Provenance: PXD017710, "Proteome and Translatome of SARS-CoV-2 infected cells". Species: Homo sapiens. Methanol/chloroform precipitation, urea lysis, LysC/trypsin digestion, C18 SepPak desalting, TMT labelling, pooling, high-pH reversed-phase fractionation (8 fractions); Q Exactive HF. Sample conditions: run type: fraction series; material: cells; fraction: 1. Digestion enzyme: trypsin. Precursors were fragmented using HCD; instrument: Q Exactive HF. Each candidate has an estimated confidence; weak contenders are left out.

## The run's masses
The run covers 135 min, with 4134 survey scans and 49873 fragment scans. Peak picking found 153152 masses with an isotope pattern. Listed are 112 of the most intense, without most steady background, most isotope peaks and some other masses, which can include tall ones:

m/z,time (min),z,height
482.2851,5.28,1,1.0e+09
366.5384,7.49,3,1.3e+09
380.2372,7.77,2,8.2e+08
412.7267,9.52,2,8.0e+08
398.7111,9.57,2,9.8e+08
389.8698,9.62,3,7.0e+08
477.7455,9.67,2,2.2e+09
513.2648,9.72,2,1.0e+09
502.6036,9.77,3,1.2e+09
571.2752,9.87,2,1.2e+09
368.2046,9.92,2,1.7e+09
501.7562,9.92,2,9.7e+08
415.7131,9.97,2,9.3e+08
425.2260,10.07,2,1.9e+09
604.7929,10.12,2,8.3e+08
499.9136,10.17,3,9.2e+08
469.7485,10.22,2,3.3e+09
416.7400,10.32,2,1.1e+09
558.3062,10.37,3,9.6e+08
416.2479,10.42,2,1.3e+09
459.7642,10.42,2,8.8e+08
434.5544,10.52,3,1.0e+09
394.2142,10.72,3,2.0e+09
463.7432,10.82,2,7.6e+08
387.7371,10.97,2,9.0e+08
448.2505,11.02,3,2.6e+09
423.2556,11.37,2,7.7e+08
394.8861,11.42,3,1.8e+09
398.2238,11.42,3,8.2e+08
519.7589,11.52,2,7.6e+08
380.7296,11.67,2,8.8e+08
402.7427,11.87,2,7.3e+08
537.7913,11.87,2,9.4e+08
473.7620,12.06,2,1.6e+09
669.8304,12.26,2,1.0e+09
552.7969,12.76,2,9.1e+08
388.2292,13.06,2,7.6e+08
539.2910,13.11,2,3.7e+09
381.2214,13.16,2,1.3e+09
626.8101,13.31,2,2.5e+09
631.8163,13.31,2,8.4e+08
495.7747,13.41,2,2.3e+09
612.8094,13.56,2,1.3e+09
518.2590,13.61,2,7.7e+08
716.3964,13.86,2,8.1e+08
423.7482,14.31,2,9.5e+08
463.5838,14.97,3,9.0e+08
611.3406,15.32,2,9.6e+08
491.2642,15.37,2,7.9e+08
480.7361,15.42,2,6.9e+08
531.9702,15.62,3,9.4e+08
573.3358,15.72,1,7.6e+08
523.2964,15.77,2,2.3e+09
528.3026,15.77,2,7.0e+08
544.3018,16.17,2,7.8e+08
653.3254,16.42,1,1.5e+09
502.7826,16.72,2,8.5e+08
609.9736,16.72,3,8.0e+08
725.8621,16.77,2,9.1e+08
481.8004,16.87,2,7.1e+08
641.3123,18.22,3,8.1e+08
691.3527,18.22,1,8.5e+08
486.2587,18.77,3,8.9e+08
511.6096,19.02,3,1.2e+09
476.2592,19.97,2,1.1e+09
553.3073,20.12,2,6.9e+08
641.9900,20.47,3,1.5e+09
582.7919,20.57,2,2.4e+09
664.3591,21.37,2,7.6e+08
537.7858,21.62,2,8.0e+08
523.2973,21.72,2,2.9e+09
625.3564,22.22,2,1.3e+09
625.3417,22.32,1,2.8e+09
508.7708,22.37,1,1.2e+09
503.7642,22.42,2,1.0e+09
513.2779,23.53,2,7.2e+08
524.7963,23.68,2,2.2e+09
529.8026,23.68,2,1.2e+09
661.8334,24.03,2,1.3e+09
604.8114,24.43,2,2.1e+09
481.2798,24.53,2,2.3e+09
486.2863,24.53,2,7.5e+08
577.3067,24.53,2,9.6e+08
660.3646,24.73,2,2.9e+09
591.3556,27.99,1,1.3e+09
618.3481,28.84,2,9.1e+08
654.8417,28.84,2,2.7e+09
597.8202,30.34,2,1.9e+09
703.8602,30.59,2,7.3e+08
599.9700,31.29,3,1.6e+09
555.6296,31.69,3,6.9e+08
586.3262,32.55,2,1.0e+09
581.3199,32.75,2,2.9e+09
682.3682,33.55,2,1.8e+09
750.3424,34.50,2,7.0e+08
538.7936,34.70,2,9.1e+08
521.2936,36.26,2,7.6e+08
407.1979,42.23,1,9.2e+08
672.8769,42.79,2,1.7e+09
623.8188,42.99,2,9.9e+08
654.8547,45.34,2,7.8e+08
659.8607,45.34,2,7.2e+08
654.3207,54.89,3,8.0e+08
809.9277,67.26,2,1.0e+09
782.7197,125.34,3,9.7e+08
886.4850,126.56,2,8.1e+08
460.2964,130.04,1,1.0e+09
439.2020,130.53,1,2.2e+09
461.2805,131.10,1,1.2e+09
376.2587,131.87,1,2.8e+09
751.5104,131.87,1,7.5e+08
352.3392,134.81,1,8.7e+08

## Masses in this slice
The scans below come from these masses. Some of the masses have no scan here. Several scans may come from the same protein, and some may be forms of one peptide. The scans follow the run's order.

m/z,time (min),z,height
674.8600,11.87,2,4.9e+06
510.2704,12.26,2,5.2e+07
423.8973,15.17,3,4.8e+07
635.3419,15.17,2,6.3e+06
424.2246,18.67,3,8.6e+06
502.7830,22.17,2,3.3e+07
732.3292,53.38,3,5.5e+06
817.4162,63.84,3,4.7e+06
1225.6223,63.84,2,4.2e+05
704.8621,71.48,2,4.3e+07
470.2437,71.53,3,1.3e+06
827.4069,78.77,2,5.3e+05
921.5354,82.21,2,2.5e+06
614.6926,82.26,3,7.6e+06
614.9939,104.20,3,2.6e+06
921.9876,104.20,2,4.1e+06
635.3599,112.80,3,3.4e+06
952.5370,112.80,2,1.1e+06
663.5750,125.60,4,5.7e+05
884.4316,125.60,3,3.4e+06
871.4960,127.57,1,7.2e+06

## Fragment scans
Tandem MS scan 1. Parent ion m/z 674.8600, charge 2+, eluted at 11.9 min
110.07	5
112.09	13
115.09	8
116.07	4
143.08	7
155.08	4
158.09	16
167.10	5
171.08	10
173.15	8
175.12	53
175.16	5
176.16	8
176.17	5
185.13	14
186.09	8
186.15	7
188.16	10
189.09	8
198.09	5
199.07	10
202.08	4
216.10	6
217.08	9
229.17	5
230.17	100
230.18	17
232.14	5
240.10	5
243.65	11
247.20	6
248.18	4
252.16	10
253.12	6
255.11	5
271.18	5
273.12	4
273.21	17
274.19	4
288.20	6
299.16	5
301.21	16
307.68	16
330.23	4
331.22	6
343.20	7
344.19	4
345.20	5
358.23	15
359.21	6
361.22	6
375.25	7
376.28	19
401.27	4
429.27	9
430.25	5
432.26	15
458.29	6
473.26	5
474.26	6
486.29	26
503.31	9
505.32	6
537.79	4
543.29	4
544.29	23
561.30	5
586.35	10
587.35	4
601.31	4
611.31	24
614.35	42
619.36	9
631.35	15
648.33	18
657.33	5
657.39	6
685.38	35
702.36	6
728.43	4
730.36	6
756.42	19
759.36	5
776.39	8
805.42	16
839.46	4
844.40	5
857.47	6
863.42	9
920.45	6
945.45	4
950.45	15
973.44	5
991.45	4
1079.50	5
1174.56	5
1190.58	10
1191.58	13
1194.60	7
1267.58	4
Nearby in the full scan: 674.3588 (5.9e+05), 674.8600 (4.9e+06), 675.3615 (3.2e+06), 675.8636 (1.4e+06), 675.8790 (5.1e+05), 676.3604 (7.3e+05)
What each peak is: y1 = 376.28, y2 = 505.32, y3 = 619.36, y5 = 805.42, y6 = 920.45, b1 = 301.21, b2 = 429.27, b3 = 544.29, b4 = 601.31, b5 = 730.36, b6 = 844.40, b7 = 973.44, a1 = 273.21, a2 = 401.27, a5 = 702.36, a7 = 945.45, tag ion = 230.17
Match: (tmt)-AQDGENEK(tmt)
Confidence in the match: strong, 90%
Protein: SWI/SNF complex subunit SMARCC1 (SMARCC1, Q92922)

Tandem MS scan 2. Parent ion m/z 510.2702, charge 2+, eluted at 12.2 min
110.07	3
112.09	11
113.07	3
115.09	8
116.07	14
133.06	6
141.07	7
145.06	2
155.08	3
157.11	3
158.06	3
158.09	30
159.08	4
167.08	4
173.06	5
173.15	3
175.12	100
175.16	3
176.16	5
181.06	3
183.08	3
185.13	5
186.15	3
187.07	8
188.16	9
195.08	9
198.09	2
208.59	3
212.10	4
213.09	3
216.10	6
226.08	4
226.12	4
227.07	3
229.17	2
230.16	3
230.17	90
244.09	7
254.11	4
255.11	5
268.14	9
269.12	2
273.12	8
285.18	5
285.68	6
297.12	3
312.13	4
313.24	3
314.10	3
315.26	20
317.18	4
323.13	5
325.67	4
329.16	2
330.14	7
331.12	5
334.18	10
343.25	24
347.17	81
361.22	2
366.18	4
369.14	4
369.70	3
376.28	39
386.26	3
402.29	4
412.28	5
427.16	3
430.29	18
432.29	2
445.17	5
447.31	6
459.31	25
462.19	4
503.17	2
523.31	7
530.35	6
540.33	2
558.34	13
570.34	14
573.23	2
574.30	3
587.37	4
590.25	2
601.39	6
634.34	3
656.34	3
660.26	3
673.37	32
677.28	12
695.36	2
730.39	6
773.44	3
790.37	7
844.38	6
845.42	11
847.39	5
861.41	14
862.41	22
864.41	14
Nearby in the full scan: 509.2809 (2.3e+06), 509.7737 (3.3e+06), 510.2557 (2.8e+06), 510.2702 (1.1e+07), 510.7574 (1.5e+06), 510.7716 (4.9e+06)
What each peak is: y1 = 175.12, y3 = 347.17, y4 = 462.19, b2 = 386.26, b4 = 558.34, b5 = 673.37, b6 = 730.39, b7 = 845.42, y1-H2O = 157.11, y1-NH3 = 158.09, y2-NH3 = 273.12, y3-H2O = 329.16, y3-NH3 = 330.14, y4-NH3 = 445.17, b4-H2O = 540.33, a3 = 459.31, a4 = 530.35, internal-ADG = 244.09, imm. R-NH3 = 112.09, tag ion = 230.17
Match: (tmt)-GVTADGDR
Confidence in the match: strong, 95%
Protein: Protein FAM223A (FAM223A, Q8IWN6) (or a close relative)

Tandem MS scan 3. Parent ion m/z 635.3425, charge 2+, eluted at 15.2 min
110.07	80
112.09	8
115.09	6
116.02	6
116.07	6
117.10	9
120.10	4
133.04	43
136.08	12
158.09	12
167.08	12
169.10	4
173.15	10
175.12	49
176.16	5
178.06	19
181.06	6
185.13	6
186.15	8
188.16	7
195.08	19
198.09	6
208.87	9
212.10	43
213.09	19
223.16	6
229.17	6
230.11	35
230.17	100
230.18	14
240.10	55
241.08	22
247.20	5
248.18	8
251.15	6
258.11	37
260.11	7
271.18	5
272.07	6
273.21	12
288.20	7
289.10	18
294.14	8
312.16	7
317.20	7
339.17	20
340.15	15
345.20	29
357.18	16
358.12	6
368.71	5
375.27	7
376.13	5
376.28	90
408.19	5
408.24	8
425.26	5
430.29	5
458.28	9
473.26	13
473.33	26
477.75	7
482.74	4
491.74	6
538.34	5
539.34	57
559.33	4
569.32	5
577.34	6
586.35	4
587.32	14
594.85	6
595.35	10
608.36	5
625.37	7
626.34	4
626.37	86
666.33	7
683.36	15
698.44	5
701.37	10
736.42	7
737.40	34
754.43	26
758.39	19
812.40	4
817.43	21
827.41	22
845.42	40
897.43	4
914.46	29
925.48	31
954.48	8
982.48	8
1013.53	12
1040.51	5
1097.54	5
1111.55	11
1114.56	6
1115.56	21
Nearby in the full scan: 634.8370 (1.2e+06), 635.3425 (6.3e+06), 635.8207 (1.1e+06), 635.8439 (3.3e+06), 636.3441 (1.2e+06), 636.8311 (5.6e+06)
What each peak is: y1 = 175.12, y2 = 288.20, y3 = 425.26, y5 = 569.32, y6 = 683.36, y7 = 812.40, y8 = 925.48, b1 = 345.20, b2 = 458.28, b3 = 587.32, b4 = 701.37, b5 = 758.39, b6 = 845.42, b7 = 982.48, b7(2+) = 491.74, y1-NH3 = 158.09, y2-NH3 = 271.18, y3-NH3 = 408.24, y6-NH3 = 666.33, b6-H2O = 827.41, b7-H2O(2+) = 482.74, a1 = 317.20, a2 = 430.29, a3 = 559.33, a6 = 817.43, a7 = 954.48, precursor-H2O(2+) = 626.34, internal-LEN-H2O = 339.17, internal-LEN = 357.18, imm. H = 110.07, imm. R-NH3 = 112.09, tag ion = 230.17
Match: (tmt)-DLENGSHIR
Confidence in the match: very strong, 99%
Protein: DNA replication licensing factor MCM3 (MCM3, P25205)

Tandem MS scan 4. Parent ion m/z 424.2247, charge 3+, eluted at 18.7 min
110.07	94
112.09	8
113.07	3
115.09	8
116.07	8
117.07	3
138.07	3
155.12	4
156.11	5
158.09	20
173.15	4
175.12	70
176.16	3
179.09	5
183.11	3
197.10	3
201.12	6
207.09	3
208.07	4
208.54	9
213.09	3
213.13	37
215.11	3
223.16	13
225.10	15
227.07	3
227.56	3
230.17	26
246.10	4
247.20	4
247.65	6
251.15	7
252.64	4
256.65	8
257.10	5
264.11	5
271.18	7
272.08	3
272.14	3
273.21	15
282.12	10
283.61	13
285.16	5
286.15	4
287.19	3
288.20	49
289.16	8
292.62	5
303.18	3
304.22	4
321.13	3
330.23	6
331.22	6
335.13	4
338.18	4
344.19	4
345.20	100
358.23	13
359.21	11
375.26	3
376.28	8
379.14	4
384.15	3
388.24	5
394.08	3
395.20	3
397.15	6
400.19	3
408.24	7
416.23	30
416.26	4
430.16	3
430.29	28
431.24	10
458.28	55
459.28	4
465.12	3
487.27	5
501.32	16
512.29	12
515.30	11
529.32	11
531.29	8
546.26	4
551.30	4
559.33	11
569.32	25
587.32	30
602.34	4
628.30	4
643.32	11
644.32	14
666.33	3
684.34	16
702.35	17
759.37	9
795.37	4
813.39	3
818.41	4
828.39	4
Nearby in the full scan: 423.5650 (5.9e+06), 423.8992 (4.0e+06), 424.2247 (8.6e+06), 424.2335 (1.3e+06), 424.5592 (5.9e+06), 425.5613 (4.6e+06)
Relative to scan 3, the neutral mass is about 0.98 Da heavier. Shared peaks include scan 3's b1, b2, b3, y1, y2 and y5. Moved by the same mass: that scan's b4 to 702.35, b5 to 759.37, y6 to 684.34, y7 to 813.39.
What each peak is: y1 = 175.12, y2 = 288.20, y3(2+) = 213.13, y4 = 512.29, y4(2+) = 256.65, y5 = 569.32, y5(2+) = 285.16, y6 = 684.34, y7 = 813.39, b1 = 345.20, b2 = 458.28, b3 = 587.32, b4 = 702.35, b5 = 759.37, y1-NH3 = 158.09, y2-NH3 = 271.18, y3-NH3 = 408.24, y4-H2O(2+) = 247.65, y5-H2O = 551.30, y6-H2O = 666.33, y7-H2O = 795.37, b6-H2O = 828.39, a2 = 430.29, a3 = 559.33, internal-SH-CO = 197.10, internal-SH-H2O = 207.09, internal-HI-CO = 223.16, internal-SH = 225.10, internal-HI = 251.15, internal-GSH-H2O = 264.11, internal-GSH = 282.12, internal-SHI = 338.18, internal-GSHI = 395.20, internal-N(deam)GSH = 397.15, imm. H = 110.07, imm. R-NH3 = 112.09, tag ion = 230.17
Match: (tmt)-DLEN(deam)GSHIR
Confidence in the match: very strong, 99%
Protein: DNA replication licensing factor MCM3 (MCM3, P25205)

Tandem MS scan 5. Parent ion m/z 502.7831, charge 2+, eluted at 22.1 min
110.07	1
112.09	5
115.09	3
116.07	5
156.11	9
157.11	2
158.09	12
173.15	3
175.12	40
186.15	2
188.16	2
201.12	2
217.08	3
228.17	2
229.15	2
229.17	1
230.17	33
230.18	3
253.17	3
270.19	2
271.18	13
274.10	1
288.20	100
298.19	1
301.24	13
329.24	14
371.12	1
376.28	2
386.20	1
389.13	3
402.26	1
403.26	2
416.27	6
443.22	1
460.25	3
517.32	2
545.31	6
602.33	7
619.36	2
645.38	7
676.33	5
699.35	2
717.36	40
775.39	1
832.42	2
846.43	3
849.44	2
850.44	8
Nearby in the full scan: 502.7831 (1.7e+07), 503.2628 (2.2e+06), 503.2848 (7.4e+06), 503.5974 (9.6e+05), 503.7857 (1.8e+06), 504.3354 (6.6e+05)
What each peak is: y1 = 175.12, y2 = 288.20, y4 = 460.25, y6 = 676.33, b1 = 329.24, b2 = 416.27, b3 = 545.31, b4 = 602.33, b5 = 717.36, y1-H2O = 157.11, y1-NH3 = 158.09, y2-H2O = 270.19, y2-NH3 = 271.18, y3-NH3 = 386.20, y4-NH3 = 443.22, b5-H2O = 699.35, a1 = 301.24, a3 = 517.32, internal-SE = 217.08, internal-SEG = 274.10, internal-SEGD = 389.13, imm. R-NH3 = 112.09, tag ion = 230.17
Match: (tmt)-VSEGDLR
Confidence in the match: very strong, 99%
Protein: Replication factor C subunit 4 (RFC4, P35249)

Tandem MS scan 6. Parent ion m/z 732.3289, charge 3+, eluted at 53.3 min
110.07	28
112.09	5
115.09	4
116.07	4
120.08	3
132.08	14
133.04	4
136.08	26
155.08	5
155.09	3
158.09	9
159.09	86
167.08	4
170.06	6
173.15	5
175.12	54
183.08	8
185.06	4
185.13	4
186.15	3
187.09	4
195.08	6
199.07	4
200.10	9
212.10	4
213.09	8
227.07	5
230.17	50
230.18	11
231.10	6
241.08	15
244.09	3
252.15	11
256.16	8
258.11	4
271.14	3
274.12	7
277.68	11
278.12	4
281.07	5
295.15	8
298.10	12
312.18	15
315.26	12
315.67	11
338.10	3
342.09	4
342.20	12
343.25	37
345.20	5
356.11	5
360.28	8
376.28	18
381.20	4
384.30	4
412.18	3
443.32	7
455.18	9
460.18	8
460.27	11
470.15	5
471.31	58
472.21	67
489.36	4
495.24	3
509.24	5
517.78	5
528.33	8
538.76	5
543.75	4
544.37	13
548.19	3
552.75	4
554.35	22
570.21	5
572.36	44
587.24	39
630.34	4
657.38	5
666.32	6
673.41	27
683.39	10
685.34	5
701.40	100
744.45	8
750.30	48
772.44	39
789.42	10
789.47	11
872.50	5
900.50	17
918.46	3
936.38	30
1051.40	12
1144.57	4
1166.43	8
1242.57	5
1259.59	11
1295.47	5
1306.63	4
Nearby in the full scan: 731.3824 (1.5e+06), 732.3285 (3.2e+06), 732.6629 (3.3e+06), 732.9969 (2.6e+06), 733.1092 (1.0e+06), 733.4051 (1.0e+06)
What each peak is: y1 = 175.12, y2 = 312.18, y3 = 472.21, y4 = 587.24, y5 = 750.30, y6 = 936.38, y7 = 1051.40, y8 = 1166.43, y9 = 1295.47, b1 = 343.25, b2 = 471.31, b3 = 572.36, b4 = 701.40, b5 = 772.44, b6 = 900.50, b8 = 1144.57, b9 = 1259.59, y1-NH3 = 158.09, y2-NH3 = 295.15, y3-NH3 = 455.18, y4-NH3 = 570.21, y6-NH3(2+) = 460.18, b3-H2O = 554.35, b4-H2O = 683.39, b9-NH3 = 1242.57, a1 = 315.26, a2 = 443.32, a3 = 544.37, a4 = 673.41, a5 = 744.45, a6 = 872.50, internal-AQ = 200.10, internal-TE-H2O = 213.09, internal-TE = 231.10, internal-QE = 258.11, internal-C(cam)H = 298.10, imm. H = 110.07, imm. R-NH3 = 112.09, imm. C(cam) = 133.04, imm. Y = 136.08, imm. W = 159.09, tag ion = 230.17
Match: (tmt)-LQTEAQEDDWYDC(cam)HR
Confidence in the match: very strong, 99%
Protein: Probable ATP-dependent RNA helicase DDX20 (DDX20, Q9UHI6)

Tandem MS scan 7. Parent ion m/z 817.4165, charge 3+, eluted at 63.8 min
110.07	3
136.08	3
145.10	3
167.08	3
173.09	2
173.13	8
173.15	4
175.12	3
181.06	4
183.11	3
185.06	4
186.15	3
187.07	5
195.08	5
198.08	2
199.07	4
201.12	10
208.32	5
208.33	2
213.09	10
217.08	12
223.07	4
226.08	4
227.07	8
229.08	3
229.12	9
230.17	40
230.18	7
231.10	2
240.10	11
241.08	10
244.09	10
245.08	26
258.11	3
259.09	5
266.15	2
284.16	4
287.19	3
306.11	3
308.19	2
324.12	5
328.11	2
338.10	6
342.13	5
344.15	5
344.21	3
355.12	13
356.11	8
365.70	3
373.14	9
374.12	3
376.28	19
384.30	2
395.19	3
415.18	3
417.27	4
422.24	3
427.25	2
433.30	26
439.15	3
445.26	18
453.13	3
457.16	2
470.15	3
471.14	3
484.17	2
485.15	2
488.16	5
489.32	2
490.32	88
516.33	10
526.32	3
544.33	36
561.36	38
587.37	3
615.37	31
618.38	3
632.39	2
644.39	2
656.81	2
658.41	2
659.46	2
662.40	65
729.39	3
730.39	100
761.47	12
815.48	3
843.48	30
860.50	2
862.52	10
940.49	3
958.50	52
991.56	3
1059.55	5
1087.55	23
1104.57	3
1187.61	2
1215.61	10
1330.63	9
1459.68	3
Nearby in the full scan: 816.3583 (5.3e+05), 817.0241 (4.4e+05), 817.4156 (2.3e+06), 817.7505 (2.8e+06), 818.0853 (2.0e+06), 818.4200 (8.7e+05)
What each peak is: y1 = 376.28, y2 = 433.30, y3 = 490.32, y4 = 561.36, y5 = 662.40, y6 = 761.47, y7 = 862.52, y8 = 991.56, b1 = 287.19, b2 = 344.21, b3 = 445.26, b4 = 544.33, b5 = 615.37, b6 = 730.39, b7 = 843.48, b8 = 958.50, b9 = 1087.55, b10 = 1215.61, b11 = 1330.63, b12 = 1459.68, y5-H2O = 644.39, b3-H2O = 427.25, b4-H2O = 526.32, b8-H2O = 940.49, a3 = 417.27, a4 = 516.33, a5 = 587.37, a7 = 815.48, a9 = 1059.55, a10 = 1187.61, internal-TA-CO = 145.10, internal-TA = 173.09, internal-TV-CO = 173.13, internal-TV-H2O = 183.11, internal-AD = 187.07, internal-TV = 201.12, internal-ET-H2O = 213.09, internal-DE-CO = 217.08, internal-DE-H2O = 227.07, internal-DL = 229.12, internal-ET = 231.10, internal-EQ-H2O = 240.10, internal-EE-H2O = 241.08, internal-QD = 244.09, internal-DE = 245.08, internal-EQ = 258.11, internal-EE = 259.09, internal-DLD = 344.15, internal-DEQ-H2O = 355.12, internal-DEE-H2O = 356.11, internal-DEQ = 373.14, internal-DEE = 374.12, internal-ADLD = 415.18, internal-DEQD = 488.16, tag ion = 230.17
Match: (tmt)-GGTVADLDEQDEETVTAGGK(tmt)
Confidence in the match: very strong, 99%
Protein: SWI/SNF complex subunit SMARCC1 (SMARCC1, Q92922)

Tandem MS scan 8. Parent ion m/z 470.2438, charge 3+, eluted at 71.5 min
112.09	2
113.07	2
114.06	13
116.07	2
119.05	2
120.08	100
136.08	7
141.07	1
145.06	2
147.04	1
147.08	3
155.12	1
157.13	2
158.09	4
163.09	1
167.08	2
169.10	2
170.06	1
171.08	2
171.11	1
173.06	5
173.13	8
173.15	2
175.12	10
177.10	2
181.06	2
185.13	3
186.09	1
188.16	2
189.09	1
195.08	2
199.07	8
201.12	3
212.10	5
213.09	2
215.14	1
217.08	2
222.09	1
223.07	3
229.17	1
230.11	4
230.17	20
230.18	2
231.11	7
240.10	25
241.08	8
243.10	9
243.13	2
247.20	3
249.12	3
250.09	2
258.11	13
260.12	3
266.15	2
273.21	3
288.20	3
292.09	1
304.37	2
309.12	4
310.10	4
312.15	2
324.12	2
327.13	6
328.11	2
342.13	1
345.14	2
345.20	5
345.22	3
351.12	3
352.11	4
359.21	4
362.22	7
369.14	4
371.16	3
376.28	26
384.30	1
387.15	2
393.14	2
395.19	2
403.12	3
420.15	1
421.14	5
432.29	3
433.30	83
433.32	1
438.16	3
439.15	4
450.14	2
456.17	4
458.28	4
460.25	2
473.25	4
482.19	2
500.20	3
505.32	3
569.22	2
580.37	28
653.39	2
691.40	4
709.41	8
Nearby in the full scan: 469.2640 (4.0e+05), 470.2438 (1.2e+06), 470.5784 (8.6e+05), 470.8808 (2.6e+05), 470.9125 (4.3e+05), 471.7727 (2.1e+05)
What each peak is: y1 = 376.28, y2 = 433.30, y3 = 580.37, y4 = 709.41, b1 = 114.06, b2 = 243.10, b3 = 371.16, b4 = 500.20, y4-H2O = 691.40, b4-H2O = 482.19, b5-H2O = 569.22, internal-SL-CO = 173.13, internal-ES-CO = 189.09, internal-ES-H2O = 199.07, internal-SL = 201.12, internal-LE-CO = 215.14, internal-ES = 217.08, internal-EQ-CO = 230.11, internal-EQ-H2O = 240.10, internal-LE = 243.13, internal-EQ = 258.11, internal-QES-H2O = 327.13, internal-QES = 345.14, internal-EQE-H2O = 369.14, internal-EQE = 387.15, imm. F = 120.08, tag ion = 230.17
Match: (ac)-AEQESLEFGK(tmt)
Confidence in the match: very strong, 99%
Protein: Unconventional myosin-Id (MYO1D, O94832)

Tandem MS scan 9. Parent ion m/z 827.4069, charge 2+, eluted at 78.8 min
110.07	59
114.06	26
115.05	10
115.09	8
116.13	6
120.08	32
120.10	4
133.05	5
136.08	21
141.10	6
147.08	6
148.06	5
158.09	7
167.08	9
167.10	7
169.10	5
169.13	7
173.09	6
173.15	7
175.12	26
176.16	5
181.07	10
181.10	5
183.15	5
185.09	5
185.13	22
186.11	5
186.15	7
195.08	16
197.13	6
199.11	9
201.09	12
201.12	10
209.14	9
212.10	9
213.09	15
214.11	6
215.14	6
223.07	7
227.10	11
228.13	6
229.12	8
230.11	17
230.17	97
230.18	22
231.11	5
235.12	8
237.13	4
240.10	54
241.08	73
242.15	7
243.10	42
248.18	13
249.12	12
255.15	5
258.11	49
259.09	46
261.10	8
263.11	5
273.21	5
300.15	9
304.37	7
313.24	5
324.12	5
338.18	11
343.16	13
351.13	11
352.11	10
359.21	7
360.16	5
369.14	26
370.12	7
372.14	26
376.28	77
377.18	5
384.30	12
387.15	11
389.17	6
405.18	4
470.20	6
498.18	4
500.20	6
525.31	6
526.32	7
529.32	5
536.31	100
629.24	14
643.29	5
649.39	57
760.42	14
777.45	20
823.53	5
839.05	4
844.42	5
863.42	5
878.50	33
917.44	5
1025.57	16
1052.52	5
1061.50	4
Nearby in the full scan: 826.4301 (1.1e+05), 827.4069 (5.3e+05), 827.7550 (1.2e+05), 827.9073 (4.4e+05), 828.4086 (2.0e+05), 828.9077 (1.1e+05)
What each peak is: y1 = 376.28, y2 = 536.31, y3 = 649.39, y4 = 777.45, y5 = 878.50, y6 = 1025.57, b1 = 114.06, b2 = 243.10, b3 = 372.14, b4 = 500.20, b5 = 629.24, y4-NH3 = 760.42, internal-EEQ-H2O = 369.14, internal-FTQ = 377.18, internal-EEQ = 387.15, internal-QEF = 405.18, imm. F = 120.08, tag ion = 230.17
Match: (ac)-AEEQEFTQLC(cam)K(tmt)
Confidence in the match: very strong, 99%
Protein: Kelch-like protein 22 (KLHL22, Q53GT1)

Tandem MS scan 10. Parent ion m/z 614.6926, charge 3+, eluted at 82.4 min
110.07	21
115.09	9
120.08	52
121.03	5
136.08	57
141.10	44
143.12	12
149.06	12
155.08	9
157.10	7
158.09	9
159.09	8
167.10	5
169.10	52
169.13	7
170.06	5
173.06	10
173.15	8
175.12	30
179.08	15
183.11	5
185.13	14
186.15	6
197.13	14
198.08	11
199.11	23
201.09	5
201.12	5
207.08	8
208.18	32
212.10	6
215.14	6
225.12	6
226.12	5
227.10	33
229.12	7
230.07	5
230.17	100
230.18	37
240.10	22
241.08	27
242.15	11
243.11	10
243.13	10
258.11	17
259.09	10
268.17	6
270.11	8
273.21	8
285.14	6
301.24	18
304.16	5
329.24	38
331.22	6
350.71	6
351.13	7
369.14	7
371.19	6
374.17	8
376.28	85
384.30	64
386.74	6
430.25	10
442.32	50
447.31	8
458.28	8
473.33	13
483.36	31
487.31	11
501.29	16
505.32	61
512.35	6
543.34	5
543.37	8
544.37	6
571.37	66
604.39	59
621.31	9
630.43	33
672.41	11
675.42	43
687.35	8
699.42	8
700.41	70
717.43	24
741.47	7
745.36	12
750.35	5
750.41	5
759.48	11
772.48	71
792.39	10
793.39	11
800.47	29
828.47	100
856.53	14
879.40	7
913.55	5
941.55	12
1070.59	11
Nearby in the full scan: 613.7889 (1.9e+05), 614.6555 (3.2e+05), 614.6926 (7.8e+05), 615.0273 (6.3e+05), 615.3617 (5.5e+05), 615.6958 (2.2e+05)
What each peak is: y1 = 376.28, y2 = 505.32, y3 = 604.39, y4 = 675.42, y5 = 772.48, y5(2+) = 386.74, b1 = 329.24, b2 = 442.32, b3 = 571.37, b4 = 700.41, b5 = 828.47, b6 = 941.55, b7 = 1070.59, y2-H2O = 487.31, a1 = 301.24, a3 = 543.37, a4 = 672.41, a5 = 800.47, a6 = 913.55, internal-PAV = 268.17, internal-EQL = 371.19, tag ion = 230.17
Match: (tmt)-VIEEQLEPAVEK(tmt)
Confidence in the match: very strong, 99%
Protein: Leucine-rich PPR motif-containing protein, mitochondrial (LRPPRC, P42704)

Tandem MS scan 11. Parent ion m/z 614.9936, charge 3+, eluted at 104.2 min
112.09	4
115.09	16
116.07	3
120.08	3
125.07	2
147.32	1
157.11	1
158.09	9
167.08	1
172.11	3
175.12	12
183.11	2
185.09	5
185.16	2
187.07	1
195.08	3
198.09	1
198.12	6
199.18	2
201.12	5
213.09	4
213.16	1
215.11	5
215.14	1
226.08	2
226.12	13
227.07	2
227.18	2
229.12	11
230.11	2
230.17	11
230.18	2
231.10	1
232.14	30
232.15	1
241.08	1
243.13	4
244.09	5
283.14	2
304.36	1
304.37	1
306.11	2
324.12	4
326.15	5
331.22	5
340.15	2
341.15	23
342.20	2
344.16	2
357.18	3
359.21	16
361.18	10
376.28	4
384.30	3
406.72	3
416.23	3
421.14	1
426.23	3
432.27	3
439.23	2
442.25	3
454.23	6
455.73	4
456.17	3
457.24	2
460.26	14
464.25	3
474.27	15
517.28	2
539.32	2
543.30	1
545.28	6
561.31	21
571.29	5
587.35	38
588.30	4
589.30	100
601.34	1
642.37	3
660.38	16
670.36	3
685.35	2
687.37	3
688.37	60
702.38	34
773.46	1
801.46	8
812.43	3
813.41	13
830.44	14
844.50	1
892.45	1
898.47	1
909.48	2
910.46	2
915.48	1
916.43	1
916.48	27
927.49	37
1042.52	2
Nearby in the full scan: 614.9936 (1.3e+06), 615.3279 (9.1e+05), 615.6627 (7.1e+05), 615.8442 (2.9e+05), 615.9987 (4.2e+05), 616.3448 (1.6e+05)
What each peak is: y1 = 175.12, y2 = 232.14, y3 = 361.18, y4 = 474.27, y5 = 587.35, y6 = 702.38, y7 = 830.44, y8 = 927.49, y8(2+) = 464.25, y9 = 1042.52, b1 = 359.21, b2 = 460.26, b3 = 589.30, b4 = 688.37, b5 = 801.46, b6 = 916.48, y1-H2O = 157.11, y1-NH3 = 158.09, y2-NH3 = 215.11, y3-NH3 = 344.16, y4-NH3 = 457.24, y6-NH3 = 685.35, y7-H2O = 812.43, y7-NH3 = 813.41, y7-H2O(2+) = 406.72, y8-H2O = 909.48, y8-NH3 = 910.46, y8-NH3(2+) = 455.73, b2-H2O = 442.25, b3-H2O = 571.29, b4-H2O = 670.36, b6-H2O = 898.47, a1 = 331.22, a2 = 432.27, a3 = 561.31, a4 = 660.38, a5 = 773.46, internal-DP-CO = 185.09, internal-VI-CO = 185.16, internal-EG = 187.07, internal-PQ-CO = 198.12, internal-LL-CO = 199.18, internal-EV-CO = 201.12, internal-DP = 213.09, internal-VI = 213.16, internal-LE-CO = 215.14, internal-PQ = 226.12, internal-LL = 227.18, internal-EV = 229.12, internal-TE = 231.10, internal-LE = 243.13, internal-QD = 244.09, internal-DPQ = 341.15, internal-EVI = 342.20, internal-QDL = 357.18, internal-IDPQ = 454.23, internal-DPQD = 456.17, imm. R-NH3 = 112.09, tag ion = 230.17
Match: (tmt)-ETEVIDPQDLLEGR
Confidence in the match: very strong, 99%
Protein: Syndecan-4 (SDC4, P31431)

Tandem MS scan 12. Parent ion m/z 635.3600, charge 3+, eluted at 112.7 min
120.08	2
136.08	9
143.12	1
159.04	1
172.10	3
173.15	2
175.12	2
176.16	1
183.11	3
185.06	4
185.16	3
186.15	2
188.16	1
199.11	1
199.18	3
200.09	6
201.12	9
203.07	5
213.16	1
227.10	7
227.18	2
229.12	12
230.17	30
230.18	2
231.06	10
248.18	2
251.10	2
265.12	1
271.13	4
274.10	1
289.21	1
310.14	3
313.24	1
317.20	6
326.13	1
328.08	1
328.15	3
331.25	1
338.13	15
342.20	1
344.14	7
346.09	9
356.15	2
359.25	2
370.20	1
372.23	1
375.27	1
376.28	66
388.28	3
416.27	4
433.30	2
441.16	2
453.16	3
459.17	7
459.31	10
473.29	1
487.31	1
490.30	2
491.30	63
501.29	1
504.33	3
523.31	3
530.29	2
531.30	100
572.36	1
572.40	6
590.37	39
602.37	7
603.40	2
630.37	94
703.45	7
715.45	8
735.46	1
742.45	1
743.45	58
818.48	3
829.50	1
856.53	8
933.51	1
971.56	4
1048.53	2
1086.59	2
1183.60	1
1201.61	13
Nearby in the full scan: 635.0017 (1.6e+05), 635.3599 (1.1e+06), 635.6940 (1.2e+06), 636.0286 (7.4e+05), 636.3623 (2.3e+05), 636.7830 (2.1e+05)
What each peak is: y1 = 376.28, y2 = 491.30, y3 = 590.37, y4 = 703.45, y5 = 818.48, y6 = 933.51, y7 = 1048.53, b1 = 317.20, b2 = 416.27, b3 = 531.30, b4 = 630.37, b5 = 743.45, b6 = 856.53, b7 = 971.56, b8 = 1086.59, b9 = 1201.61, y1-NH3 = 359.25, y2-H2O = 473.29, y3-H2O = 572.36, b9-H2O = 1183.60, a1 = 289.21, a2 = 388.28, a4 = 602.37, a5 = 715.45, internal-VI-CO = 185.16, internal-IL-CO = 199.18, internal-LD-CO = 201.12, internal-DD-CO = 203.07, internal-VI = 213.16, internal-IL = 227.18, internal-LD = 229.12, internal-DD = 231.06, internal-ILD = 342.20, internal-LDD = 344.14, internal-DDD = 346.09, internal-LDDD = 459.17, tag ion = 230.17
Match: (tmt)-SVDVILDDDLVDK(tmt)
Confidence in the match: very strong, 99%
Protein: DNA replication licensing factor MCM3 (MCM3, P25205)

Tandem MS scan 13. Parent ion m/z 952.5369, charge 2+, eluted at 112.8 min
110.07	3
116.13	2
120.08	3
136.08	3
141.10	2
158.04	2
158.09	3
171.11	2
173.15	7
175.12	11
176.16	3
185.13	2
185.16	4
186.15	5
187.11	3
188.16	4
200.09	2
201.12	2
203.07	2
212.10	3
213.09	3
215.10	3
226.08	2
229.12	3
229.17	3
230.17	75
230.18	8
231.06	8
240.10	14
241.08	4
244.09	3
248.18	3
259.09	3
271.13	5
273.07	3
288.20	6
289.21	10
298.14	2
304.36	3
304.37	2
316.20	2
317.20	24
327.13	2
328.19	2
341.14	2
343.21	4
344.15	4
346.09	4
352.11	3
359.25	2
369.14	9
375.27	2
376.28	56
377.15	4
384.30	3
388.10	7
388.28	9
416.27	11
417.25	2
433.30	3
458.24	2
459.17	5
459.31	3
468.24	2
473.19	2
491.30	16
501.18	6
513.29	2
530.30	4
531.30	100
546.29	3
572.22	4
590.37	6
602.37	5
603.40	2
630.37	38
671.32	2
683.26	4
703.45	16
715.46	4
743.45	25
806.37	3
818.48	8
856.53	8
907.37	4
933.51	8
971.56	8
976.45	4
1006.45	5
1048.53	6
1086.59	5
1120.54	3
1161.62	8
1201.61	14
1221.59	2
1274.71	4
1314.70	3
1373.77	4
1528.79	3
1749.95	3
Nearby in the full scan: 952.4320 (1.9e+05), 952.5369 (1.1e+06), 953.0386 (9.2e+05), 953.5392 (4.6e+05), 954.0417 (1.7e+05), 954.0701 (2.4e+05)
Same neutral mass as scan 12, in a different charge state and at about the same time. Recurring here: that scan's b9, y1, y2, y3, y4, y5, y6 and y7.
What each peak is: y1 = 376.28, y2 = 491.30, y3 = 590.37, y4 = 703.45, y5 = 818.48, y6 = 933.51, y7 = 1048.53, y8 = 1161.62, y9 = 1274.71, y10 = 1373.77, b1 = 317.20, b2 = 416.27, b3 = 531.30, b4 = 630.37, b5 = 743.45, b6 = 856.53, b7 = 971.56, b8 = 1086.59, b9 = 1201.61, b10 = 1314.70, b12 = 1528.79, y1-NH3 = 359.25, b3-H2O = 513.29, a1 = 289.21, a2 = 388.28, a4 = 602.37, a5 = 715.46, internal-VD-CO = 187.11, internal-LD-CO = 201.12, internal-DD-CO = 203.07, internal-VD = 215.10, internal-LD = 229.12, internal-DD = 231.06, internal-DVI = 328.19, internal-LDD = 344.15, internal-DDD = 346.09, internal-LDDD = 459.17, tag ion = 230.17
Match: (tmt)-SVDVILDDDLVDK(tmt)
Confidence in the match: very strong, 99%
Protein: DNA replication licensing factor MCM3 (MCM3, P25205)

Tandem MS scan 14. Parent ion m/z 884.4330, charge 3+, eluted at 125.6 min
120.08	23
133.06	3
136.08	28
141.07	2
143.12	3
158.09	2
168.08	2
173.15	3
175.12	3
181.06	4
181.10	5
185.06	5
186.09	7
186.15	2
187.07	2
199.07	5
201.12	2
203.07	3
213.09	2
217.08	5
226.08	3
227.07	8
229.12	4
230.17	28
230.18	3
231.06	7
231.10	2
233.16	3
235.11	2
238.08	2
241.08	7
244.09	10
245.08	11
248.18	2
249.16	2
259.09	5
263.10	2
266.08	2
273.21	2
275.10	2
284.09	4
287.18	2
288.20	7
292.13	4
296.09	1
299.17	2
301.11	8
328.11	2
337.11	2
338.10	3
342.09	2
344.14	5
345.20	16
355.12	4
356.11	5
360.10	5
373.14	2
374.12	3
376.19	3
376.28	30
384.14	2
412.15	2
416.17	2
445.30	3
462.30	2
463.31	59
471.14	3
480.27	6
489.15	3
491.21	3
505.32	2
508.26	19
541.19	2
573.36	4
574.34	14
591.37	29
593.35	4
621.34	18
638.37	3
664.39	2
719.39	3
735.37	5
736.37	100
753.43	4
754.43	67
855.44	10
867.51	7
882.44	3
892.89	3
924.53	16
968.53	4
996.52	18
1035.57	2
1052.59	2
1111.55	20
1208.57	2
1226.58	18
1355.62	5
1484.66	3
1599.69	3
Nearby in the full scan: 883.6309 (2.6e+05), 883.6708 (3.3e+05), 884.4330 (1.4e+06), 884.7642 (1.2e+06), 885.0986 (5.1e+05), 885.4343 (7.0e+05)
What each peak is: y1 = 376.28, y2 = 463.31, y3 = 591.37, y4 = 754.43, y5 = 867.51, y6 = 924.53, y7 = 1052.59, b1 = 345.20, b2 = 508.26, b3 = 621.34, b4 = 736.37, b6 = 996.52, b7 = 1111.55, b8 = 1226.58, b9 = 1355.62, b10 = 1484.66, b11 = 1599.69, y2-H2O = 445.30, y3-H2O = 573.36, y3-NH3 = 574.34, y3-H2O(2+) = 287.18, y7-NH3 = 1035.57, b8-H2O = 1208.57, a2 = 480.27, a3 = 593.35, a6 = 968.53, internal-QG-CO = 158.09, internal-QG = 186.09, internal-LD-CO = 201.12, internal-DD-CO = 203.07, internal-DE-CO = 217.08, internal-DE-H2O = 227.07, internal-LD = 229.12, internal-DD = 231.06, internal-EE-CO = 231.10, internal-DF-CO = 235.11, internal-EE-H2O = 241.08, internal-DQ = 244.09, internal-DE = 245.08, internal-EE = 259.09, internal-DF = 263.10, internal-YQ = 292.13, internal-QGI = 299.17, internal-DQG = 301.11, internal-DDE-H2O = 342.09, internal-LDD = 344.14, internal-EDQ-H2O = 355.12, internal-DEE-H2O = 356.11, internal-DDE = 360.10, internal-EDQ = 373.14, internal-DEE = 374.12, internal-LDF = 376.19, internal-DDEE = 489.15, internal-DFLD = 491.21, imm. F = 120.08, imm. Y = 136.08, tag ion = 230.17
Match: (tmt)-DYLDFLDDEEDQGIYQSK(tmt)
Confidence in the match: very strong, 99%
Protein: DNA replication licensing factor MCM3 (MCM3, P25205)

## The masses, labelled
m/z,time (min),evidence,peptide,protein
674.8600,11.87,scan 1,(tmt)-AQDGENEK(tmt),SMARCC1
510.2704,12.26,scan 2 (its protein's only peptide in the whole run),(tmt)-GVTADGDR,FAM223A (or a close relative) (rests on one peptide)
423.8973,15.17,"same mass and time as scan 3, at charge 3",(tmt)-DLENGSHIR,MCM3
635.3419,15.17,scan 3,(tmt)-DLENGSHIR,MCM3
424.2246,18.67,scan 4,(tmt)-DLEN(deam)GSHIR,MCM3
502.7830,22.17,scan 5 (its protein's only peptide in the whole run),(tmt)-VSEGDLR,RFC4 (rests on one peptide)
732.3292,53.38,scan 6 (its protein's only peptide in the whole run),(tmt)-LQTEAQEDDWYDC(cam)HR,DDX20 (rests on one peptide)
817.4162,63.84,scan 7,(tmt)-GGTVADLDEQDEETVTAGGK(tmt),SMARCC1
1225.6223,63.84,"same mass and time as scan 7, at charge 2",(tmt)-GGTVADLDEQDEETVTAGGK(tmt),SMARCC1
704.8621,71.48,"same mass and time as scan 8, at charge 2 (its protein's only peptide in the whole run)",(ac)-AEQESLEFGK(tmt),MYO1D (rests on one peptide)
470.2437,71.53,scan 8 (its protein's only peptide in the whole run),(ac)-AEQESLEFGK(tmt),MYO1D (rests on one peptide)
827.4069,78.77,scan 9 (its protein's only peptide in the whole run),(ac)-AEEQEFTQLC(cam)K(tmt),KLHL22 (rests on one peptide)
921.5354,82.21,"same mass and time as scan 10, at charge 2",(tmt)-VIEEQLEPAVEK(tmt),LRPPRC
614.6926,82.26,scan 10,(tmt)-VIEEQLEPAVEK(tmt),LRPPRC
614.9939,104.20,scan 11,(tmt)-ETEVIDPQDLLEGR,SDC4
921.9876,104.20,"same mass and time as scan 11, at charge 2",(tmt)-ETEVIDPQDLLEGR,SDC4
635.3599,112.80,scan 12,(tmt)-SVDVILDDDLVDK(tmt),MCM3
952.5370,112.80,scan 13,(tmt)-SVDVILDDDLVDK(tmt),MCM3
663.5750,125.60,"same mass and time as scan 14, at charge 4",(tmt)-DYLDFLDDEEDQGIYQSK(tmt),MCM3
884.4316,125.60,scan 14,(tmt)-DYLDFLDDEEDQGIYQSK(tmt),MCM3
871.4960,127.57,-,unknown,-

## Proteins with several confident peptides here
- Scans 1 and 7: 2 peptides of SWI/SNF complex subunit SMARCC1 (SMARCC1, Q92922). These scans cover residues 402-421 and 807-814 of its 1105 residues.
- Scans 3, 4, 12, 13 and 14: 3 peptides of DNA replication licensing factor MCM3 (MCM3, P25205). These scans cover residues 18-35, 216-228 and 328-336 of its 808 residues.